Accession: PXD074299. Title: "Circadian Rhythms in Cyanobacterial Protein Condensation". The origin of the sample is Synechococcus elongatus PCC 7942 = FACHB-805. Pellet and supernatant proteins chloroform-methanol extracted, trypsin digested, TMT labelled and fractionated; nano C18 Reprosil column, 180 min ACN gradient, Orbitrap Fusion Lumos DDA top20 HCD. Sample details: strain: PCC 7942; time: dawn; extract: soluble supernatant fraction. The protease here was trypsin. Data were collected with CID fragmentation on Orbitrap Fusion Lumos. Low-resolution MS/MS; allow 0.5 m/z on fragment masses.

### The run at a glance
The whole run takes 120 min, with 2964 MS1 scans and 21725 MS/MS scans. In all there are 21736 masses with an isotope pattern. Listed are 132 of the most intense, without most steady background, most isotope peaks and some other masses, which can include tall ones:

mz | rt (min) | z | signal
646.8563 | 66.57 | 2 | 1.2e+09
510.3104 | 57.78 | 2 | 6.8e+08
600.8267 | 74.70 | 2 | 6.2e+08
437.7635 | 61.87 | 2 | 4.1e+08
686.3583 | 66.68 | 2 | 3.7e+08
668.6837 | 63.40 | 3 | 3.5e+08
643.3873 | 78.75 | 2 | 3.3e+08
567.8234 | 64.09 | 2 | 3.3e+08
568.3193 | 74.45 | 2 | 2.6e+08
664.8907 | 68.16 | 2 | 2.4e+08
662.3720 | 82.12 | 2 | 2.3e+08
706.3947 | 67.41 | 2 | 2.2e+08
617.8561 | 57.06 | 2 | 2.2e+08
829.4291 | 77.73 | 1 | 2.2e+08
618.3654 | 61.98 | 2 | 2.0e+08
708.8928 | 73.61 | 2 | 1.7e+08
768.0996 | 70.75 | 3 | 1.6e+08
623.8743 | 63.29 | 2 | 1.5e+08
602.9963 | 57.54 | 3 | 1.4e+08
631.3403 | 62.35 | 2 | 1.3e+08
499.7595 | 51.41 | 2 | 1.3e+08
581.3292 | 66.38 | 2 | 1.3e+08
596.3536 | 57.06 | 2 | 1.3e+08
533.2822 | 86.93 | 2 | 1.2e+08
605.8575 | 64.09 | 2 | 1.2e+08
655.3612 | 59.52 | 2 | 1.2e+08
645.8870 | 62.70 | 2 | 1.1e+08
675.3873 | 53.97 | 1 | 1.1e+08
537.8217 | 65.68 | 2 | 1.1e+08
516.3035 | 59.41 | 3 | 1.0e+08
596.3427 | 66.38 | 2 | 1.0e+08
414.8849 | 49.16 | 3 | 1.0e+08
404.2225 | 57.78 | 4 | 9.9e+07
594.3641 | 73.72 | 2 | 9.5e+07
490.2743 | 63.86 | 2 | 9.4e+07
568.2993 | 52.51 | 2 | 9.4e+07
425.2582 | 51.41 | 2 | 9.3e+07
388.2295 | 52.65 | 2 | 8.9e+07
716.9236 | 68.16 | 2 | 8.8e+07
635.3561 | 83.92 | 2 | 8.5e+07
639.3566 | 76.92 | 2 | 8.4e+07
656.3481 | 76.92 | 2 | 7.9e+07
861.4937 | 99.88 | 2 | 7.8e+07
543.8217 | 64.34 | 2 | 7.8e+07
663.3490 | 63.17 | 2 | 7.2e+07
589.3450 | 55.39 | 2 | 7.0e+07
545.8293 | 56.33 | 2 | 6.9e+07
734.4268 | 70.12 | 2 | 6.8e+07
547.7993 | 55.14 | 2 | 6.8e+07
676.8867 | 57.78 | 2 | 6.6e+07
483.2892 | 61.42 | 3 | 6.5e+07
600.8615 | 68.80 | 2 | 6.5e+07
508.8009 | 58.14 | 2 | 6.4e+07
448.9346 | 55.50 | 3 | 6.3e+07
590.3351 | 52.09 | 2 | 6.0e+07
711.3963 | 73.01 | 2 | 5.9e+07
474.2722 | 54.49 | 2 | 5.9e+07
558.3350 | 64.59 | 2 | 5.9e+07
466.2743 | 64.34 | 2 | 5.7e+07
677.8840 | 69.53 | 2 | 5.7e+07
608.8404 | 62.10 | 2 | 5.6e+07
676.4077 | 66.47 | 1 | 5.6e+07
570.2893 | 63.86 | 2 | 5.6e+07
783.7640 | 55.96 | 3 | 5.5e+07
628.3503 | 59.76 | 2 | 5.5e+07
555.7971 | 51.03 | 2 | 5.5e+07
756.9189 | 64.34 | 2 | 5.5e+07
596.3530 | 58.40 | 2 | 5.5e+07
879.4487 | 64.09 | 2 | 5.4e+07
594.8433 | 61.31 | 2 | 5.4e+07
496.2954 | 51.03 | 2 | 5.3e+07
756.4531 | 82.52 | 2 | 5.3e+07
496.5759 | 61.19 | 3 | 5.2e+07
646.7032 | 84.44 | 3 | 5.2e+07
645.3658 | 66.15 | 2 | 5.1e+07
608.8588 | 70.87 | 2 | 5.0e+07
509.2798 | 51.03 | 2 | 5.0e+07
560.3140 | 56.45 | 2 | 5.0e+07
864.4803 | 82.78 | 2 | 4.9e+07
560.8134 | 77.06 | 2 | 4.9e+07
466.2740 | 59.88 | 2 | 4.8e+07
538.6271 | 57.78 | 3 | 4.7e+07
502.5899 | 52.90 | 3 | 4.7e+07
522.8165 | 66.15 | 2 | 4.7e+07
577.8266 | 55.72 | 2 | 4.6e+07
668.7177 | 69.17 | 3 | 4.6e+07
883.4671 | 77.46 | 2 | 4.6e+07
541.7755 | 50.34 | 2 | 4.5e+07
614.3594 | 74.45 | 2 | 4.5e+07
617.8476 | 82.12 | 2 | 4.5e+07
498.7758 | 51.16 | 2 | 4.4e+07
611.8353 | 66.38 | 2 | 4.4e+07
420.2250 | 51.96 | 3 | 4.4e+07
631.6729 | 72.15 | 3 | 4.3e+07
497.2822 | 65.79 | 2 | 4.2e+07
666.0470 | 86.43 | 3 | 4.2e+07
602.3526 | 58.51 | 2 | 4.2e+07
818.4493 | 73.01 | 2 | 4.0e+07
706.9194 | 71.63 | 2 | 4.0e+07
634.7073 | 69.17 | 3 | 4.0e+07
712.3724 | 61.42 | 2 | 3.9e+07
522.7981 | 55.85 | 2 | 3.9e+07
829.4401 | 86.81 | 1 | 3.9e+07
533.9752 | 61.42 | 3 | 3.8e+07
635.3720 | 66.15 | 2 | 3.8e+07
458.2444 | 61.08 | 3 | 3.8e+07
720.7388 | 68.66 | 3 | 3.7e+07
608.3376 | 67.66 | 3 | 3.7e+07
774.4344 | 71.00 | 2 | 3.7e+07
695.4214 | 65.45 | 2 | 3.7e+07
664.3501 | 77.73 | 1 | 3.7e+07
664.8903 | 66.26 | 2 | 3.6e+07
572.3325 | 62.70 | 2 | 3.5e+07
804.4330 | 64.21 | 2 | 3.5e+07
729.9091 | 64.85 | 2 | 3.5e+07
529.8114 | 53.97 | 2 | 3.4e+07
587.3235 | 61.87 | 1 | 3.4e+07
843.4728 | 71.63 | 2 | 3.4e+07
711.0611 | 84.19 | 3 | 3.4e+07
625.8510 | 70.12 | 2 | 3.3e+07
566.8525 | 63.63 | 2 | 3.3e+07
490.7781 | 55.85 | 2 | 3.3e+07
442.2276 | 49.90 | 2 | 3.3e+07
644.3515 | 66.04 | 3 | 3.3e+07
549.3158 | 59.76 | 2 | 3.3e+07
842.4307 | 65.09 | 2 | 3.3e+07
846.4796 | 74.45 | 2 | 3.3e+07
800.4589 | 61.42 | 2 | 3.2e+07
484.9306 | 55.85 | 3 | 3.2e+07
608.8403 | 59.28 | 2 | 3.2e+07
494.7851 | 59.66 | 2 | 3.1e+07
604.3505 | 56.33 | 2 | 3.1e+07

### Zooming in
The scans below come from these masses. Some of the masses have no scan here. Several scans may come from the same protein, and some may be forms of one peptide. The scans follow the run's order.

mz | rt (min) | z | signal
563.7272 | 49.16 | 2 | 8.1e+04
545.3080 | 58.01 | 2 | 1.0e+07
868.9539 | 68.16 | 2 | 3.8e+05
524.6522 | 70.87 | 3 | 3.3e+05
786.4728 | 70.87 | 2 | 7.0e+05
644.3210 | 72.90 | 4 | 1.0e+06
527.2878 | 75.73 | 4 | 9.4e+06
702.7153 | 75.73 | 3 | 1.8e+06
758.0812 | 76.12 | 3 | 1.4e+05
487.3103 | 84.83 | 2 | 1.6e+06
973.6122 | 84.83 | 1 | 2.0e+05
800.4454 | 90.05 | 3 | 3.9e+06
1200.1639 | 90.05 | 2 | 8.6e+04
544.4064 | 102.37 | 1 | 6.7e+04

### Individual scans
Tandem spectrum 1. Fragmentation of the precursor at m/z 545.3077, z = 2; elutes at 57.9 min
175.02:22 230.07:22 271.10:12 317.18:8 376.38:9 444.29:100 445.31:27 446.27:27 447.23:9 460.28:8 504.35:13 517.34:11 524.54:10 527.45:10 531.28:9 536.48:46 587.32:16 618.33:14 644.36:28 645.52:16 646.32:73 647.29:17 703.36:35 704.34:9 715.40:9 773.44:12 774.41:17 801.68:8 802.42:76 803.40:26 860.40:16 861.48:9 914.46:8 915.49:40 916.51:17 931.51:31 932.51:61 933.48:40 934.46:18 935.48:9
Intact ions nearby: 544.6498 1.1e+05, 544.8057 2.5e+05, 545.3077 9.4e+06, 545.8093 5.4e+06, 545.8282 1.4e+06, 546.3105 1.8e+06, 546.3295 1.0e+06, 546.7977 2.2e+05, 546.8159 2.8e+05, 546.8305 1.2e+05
Match: (tmt)-SEAEGVLR, probability 99%
Identified fragments: y(1) = 175.02, y(2)-NH3 = 271.10, b(1) = 317.18, y(4) = 444.29, y(4) isotope = 445.31, b(2) = 446.27, b(2) isotope = 447.23, b(3) = 517.34, p-H2O^2+ = 536.48, a(4) = 618.33, y(6) = 644.36, b(4) = 646.32, b(4) isotope = 647.29, b(5) = 703.36, b(5) isotope = 704.34, y(7) = 773.44, a(6) = 774.41, b(6) = 802.42, b(6) isotope = 803.40, b(7) = 915.49, b(7) isotope = 916.51

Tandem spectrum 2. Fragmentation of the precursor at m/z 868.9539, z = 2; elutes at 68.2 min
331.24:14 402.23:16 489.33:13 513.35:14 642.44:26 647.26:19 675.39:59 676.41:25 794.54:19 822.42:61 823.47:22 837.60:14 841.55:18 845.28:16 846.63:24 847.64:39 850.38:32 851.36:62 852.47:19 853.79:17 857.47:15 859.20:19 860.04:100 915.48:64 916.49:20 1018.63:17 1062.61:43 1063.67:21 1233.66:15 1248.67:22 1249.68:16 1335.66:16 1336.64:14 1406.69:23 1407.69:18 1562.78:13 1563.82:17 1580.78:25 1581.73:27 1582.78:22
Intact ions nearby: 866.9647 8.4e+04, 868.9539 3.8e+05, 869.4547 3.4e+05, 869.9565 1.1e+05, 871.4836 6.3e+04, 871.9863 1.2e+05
Match: (tmt)-TASGEFPVSGALSER, probability 99%
Identified fragments: b(1) = 331.24, b(2) = 402.23, b(3) = 489.33, b(5) = 675.39, b(5) isotope = 676.41, a(6) = 794.54, b(6) = 822.42, b(6) isotope = 823.47, p-H2O^2+ = 860.04, y(9) = 915.48, y(9) isotope = 916.49, b(8) = 1018.63, y(10) = 1062.61, y(10) isotope = 1063.67, b(11) = 1233.66, y(12) = 1248.67, y(12) isotope = 1249.68, y(13) = 1335.66, y(13) isotope = 1336.64, y(14) = 1406.69, y(14) isotope = 1407.69, b(14) = 1562.78

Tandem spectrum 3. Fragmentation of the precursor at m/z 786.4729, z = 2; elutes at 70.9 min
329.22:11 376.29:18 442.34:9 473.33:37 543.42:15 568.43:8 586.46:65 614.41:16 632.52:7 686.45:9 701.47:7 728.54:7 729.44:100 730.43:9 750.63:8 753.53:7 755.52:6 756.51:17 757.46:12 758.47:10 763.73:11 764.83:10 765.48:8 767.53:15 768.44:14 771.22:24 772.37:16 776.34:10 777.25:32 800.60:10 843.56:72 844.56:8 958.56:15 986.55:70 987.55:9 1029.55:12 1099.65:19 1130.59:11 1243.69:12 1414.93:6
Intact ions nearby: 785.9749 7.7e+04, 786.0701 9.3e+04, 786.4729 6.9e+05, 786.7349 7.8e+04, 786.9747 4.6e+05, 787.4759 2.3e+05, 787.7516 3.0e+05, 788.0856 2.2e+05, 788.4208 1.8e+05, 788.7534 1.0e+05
Match: (tmt)-VLTAN(deam)AADLPK(tmt), probability 99%
Identified fragments: b(1) = 329.22, y(1) = 376.29, b(2) = 442.34, y(2) = 473.33, b(3) = 543.42, y(3)-H2O = 568.43, y(3) = 586.46, b(4) = 614.41, y(4) = 701.47, b(5) = 729.44, b(5) isotope = 730.43, y(5)-NH3 = 755.52, p-H2O^2+ = 777.25, b(6) = 800.60, y(6) = 843.56, y(6) isotope = 844.56, y(7) = 958.56, b(8) = 986.55, b(8) isotope = 987.55, y(8) = 1029.55, b(9) = 1099.65, y(9) = 1130.59, y(10) = 1243.69

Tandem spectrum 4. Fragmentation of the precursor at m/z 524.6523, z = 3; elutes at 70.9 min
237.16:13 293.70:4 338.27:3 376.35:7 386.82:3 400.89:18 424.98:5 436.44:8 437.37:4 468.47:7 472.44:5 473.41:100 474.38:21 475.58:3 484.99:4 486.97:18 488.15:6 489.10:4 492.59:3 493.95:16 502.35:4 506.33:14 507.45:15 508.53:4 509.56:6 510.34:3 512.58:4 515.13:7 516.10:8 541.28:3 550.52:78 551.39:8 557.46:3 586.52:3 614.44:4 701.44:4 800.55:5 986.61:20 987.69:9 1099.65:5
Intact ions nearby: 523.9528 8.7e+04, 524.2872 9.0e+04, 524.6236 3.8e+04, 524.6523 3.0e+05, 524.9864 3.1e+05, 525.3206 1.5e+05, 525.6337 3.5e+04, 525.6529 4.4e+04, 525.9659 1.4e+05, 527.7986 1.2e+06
Same neutral mass as scan 3, at another charge and at about the same time. The peaks in common include that scan's b(4), b(6), b(8), b(9), y(1), y(2), y(3) and y(4).
Match: (tmt)-VLTAN(deam)AADLPK(tmt), probability 95%
Identified fragments: y(2)^2+ = 237.16, y(1) = 376.35, y(5)^2+ = 386.82, b(6)^2+ = 400.89, b(7)^2+ = 436.44, y(2) = 473.41, y(2) isotope = 474.38, b(8)-H2O^2+ = 484.99, b(8)^2+ = 493.95, y(8)-H2O^2+ = 506.33, b(9)^2+ = 550.52, y(3) = 586.52, b(4) = 614.44, y(4) = 701.44, b(6) = 800.55, b(8) = 986.61, b(8) isotope = 987.69, b(9) = 1099.65

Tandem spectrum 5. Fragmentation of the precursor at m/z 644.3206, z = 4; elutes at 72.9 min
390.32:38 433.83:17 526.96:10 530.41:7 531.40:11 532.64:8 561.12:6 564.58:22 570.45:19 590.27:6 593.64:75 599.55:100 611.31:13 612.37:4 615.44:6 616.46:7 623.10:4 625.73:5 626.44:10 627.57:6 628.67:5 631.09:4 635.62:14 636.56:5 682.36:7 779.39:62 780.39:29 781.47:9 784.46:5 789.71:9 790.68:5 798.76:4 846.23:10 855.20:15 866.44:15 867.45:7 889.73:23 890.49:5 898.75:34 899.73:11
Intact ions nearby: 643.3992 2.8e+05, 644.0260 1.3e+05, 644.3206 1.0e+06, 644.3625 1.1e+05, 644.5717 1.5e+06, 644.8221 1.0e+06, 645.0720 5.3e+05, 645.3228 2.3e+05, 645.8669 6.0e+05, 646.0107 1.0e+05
Match: (tmt)-ILYDGADHHSIGSLSPAC(cam)FER, probability 90%
Identified fragments: y(6)^2+ = 390.32, y(7)^2+ = 433.83, b(14)^3+ = 570.45, b(15)^3+ = 599.55, y(4) = 611.31, y(4) isotope = 612.37, b(9)^2+ = 626.44, y(5) = 682.36, y(6) = 779.39, y(6) isotope = 780.39, b(13)-H2O^2+ = 789.71, b(14)-H2O^2+ = 846.23, b(14)^2+ = 855.20, y(7) = 866.44, y(7) isotope = 867.45, b(15)-H2O^2+ = 889.73, b(15)^2+ = 898.75

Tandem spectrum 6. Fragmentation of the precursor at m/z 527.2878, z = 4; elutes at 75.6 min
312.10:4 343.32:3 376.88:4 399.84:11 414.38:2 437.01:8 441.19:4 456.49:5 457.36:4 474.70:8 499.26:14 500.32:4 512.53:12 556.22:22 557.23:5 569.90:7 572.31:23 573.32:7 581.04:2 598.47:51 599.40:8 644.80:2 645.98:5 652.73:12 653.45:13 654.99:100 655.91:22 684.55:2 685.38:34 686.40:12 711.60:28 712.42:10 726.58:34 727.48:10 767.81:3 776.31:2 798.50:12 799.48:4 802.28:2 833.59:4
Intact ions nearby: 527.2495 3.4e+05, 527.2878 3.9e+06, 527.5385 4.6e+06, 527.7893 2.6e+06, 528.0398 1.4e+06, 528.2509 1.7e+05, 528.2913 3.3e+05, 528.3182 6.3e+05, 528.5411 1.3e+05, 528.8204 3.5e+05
Match: (tmt)-AGVDLILGHAQFVDEHR, probability 99%
Identified fragments: y(2) = 312.10, y(3) = 441.19, y(12)^3+ = 474.70, y(13)^3+ = 512.53, y(4) = 556.22, y(4) isotope = 557.23, y(9)^2+ = 569.90, b(4) = 572.31, b(4) isotope = 573.32, y(10)^2+ = 598.47, b(11)^2+ = 652.73, y(11)^2+ = 654.99, b(5) = 685.38, b(5) isotope = 686.40, y(12)^2+ = 711.60, b(12)^2+ = 726.58, b(6) = 798.50, b(6) isotope = 799.48, y(6) = 802.28, b(14)^2+ = 833.59

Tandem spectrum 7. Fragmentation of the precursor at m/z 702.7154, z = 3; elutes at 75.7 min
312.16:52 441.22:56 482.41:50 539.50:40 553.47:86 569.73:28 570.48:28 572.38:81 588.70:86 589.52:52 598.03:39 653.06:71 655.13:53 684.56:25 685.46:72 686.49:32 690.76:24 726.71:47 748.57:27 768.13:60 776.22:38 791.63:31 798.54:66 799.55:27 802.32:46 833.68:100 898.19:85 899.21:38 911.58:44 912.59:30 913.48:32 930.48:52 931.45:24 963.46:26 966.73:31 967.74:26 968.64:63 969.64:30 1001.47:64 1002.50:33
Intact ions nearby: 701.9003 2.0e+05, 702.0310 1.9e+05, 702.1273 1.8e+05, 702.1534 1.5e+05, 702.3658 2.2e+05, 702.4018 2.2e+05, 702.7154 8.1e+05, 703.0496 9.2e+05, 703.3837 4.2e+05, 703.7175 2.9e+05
The same neutral mass as scan 6, in a different charge state and at about the same time. Shared peaks include scan 6's b(6), b(11)^2+, b(12)^2+, b(14)^2+, y(2), y(3), y(6) and y(9)^2+.
Match: (tmt)-AGVDLILGHAQFVDEHR, probability 99%
Identified fragments: y(2) = 312.16, y(3) = 441.22, b(9)^2+ = 553.47, y(9)^2+ = 569.73, b(4) = 572.38, b(11)^2+ = 653.06, y(11)^2+ or y(5) = 655.13, b(5) = 685.46, b(5) isotope = 686.49, b(12)^2+ = 726.71, y(13)^2+ = 768.13, b(13)^2+ = 776.22, b(6) = 798.54, b(6) isotope = 799.55, y(6) = 802.32, b(14)^2+ = 833.68, b(15)^2+ = 898.19, b(7) = 911.58, b(7) isotope = 912.59, y(7) = 930.48, y(7) isotope = 931.45, b(16)^2+ = 966.73, b(8) = 968.64, b(8) isotope = 969.64, y(8) = 1001.47, y(8) isotope = 1002.50

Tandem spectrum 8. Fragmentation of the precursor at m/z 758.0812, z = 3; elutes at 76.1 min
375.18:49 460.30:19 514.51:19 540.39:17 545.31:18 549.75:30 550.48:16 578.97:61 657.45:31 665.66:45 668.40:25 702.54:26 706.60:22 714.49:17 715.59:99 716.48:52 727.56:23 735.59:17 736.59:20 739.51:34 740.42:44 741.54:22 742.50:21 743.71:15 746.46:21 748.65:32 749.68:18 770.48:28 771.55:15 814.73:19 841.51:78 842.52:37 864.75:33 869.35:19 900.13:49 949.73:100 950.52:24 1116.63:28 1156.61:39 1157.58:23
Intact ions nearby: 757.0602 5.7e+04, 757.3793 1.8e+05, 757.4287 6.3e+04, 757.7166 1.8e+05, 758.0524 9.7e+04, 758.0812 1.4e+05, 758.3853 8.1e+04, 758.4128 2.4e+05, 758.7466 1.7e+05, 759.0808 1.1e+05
Match: (tmt)-IVWVSSGSAPQSEAVAVAER, probability 90%
Identified fragments: y(3) = 375.18, y(5) = 545.31, y(11)^2+ = 578.97, b(4) = 727.56, b(13)-H2O^2+ = 770.48, b(15)^2+ = 864.75, b(16)^2+ = 900.13, b(17)^2+ = 949.73, b(9) = 1116.63, y(11) = 1156.61, y(11) isotope = 1157.58

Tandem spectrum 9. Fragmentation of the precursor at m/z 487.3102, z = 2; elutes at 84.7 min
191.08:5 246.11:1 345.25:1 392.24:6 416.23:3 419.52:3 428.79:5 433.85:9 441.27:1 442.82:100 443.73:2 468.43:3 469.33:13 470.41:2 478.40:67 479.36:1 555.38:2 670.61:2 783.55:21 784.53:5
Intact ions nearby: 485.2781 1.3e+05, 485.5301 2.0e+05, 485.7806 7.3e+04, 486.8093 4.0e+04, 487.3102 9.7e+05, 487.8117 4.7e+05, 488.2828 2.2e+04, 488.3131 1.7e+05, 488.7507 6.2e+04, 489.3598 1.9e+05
Match: (tmt)-IVIDLTA, probability 98%
Identified fragments: y(2) = 191.08, y(4) = 419.52, p-H2O^2+ = 478.40, b(4) = 670.61, b(5) = 783.55, b(5) isotope = 784.53

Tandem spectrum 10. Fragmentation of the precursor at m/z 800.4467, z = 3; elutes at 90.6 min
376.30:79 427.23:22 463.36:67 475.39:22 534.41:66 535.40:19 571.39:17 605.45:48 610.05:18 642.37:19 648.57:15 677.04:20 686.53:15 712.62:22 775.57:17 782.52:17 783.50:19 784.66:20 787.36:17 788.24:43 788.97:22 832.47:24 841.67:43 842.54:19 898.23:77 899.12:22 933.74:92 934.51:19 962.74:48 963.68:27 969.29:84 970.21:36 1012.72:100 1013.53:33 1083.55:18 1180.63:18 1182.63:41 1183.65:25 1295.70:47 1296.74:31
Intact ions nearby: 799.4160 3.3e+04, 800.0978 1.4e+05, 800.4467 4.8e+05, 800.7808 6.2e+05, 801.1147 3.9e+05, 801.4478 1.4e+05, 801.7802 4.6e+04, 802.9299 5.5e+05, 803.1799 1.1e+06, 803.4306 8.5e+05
Match: (tmt)-SFDYDLLVIGAGSGGLAASK(tmt), probability 99%
Identified fragments: y(1) = 376.30, y(2) = 463.36, y(3) = 534.41, y(3) isotope = 535.40, y(4) = 605.45, b(9)^2+ = 648.57, b(10)^2+ = 677.04, b(11)^2+ = 712.62, y(6) = 775.57, b(13)^2+ = 784.66, y(7) = 832.47, b(15)^2+ = 841.67, b(16)^2+ = 898.23, b(17)^2+ = 933.74, b(18)^2+ = 969.29, b(19)^2+ = 1012.72, b(7) = 1083.55, b(8) = 1182.63, b(8) isotope = 1183.65, b(9) = 1295.70, b(9) isotope = 1296.74

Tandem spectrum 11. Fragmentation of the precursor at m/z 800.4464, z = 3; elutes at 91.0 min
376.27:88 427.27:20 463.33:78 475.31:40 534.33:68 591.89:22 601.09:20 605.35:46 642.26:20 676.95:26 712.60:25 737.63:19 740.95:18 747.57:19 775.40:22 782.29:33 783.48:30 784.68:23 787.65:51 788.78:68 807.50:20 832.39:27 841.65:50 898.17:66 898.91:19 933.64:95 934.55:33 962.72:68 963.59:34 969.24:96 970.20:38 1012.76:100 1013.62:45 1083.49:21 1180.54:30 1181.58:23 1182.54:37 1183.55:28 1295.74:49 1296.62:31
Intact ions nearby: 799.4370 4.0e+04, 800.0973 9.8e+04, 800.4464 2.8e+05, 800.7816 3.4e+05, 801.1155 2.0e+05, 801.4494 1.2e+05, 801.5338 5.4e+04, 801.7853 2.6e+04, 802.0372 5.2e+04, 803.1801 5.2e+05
The same precursor as scan 10 and at about the same time. Recurring here: that scan's b(18)^2+, b(19)^2+, y(1), y(2), y(3), y(4), y(6) and y(7).
Match: (tmt)-SFDYDLLVIGAGSGGLAASK(tmt), probability 99%
Identified fragments: y(1) = 376.27, y(2) = 463.33, y(3) = 534.33, b(8)^2+ = 591.89, y(4) = 605.35, b(10)^2+ = 676.95, b(11)^2+ = 712.60, b(12)^2+ = 740.95, y(6) = 775.40, y(7) = 832.39, b(15)^2+ = 841.65, b(16)^2+ = 898.17, b(17)^2+ = 933.64, b(18)^2+ = 969.24, b(19)^2+ = 1012.76, b(7) = 1083.49, b(8) = 1182.54, b(8) isotope = 1183.55, b(9) = 1295.74, b(9) isotope = 1296.62

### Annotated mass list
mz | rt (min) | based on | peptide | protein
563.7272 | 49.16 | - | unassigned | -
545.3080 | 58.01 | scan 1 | (tmt)-SEAEGVLR | Heat shock protein Hsp20 (Q31KI8)
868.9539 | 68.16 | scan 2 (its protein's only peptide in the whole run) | (tmt)-TASGEFPVSGALSER | Transcriptional regulator, LuxR family (Q31KX5) (rests on one peptide)
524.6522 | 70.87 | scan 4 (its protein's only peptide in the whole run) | (tmt)-VLTAN(deam)AADLPK(tmt) | rplU (rests on one peptide)
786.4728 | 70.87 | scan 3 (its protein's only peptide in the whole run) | (tmt)-VLTAN(deam)AADLPK(tmt) | rplU (rests on one peptide)
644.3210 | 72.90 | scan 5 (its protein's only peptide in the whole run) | (tmt)-ILYDGADHHSIGSLSPAC(cam)FER | Aminotransferase (Q31K44) (rests on one peptide)
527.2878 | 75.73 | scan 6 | (tmt)-AGVDLILGHAQFVDEHR | Glutathione reductase (Q31PZ6)
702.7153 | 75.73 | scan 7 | (tmt)-AGVDLILGHAQFVDEHR | Glutathione reductase (Q31PZ6)
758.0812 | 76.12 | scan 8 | (tmt)-IVWVSSGSAPQSEAVAVAER | hisZ
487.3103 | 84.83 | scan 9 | (tmt)-IVIDLTA | Zinc-binding oxidoreductase (Q31RS1)
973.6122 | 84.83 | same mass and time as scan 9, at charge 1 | (tmt)-IVIDLTA | Zinc-binding oxidoreductase (Q31RS1)
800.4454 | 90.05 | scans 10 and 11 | (tmt)-SFDYDLLVIGAGSGGLAASK(tmt) | Glutathione reductase (Q31PZ6)
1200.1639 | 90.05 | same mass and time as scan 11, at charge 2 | (tmt)-SFDYDLLVIGAGSGGLAASK(tmt) | Glutathione reductase (Q31PZ6)
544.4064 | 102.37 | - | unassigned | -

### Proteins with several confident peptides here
- Scans 6, 7, 10 and 11: 2 peptides of Glutathione reductase (Synpcc7942_0842, Q31PZ6). These scans cover residues 2-21 and 105-121 of its 446 residues.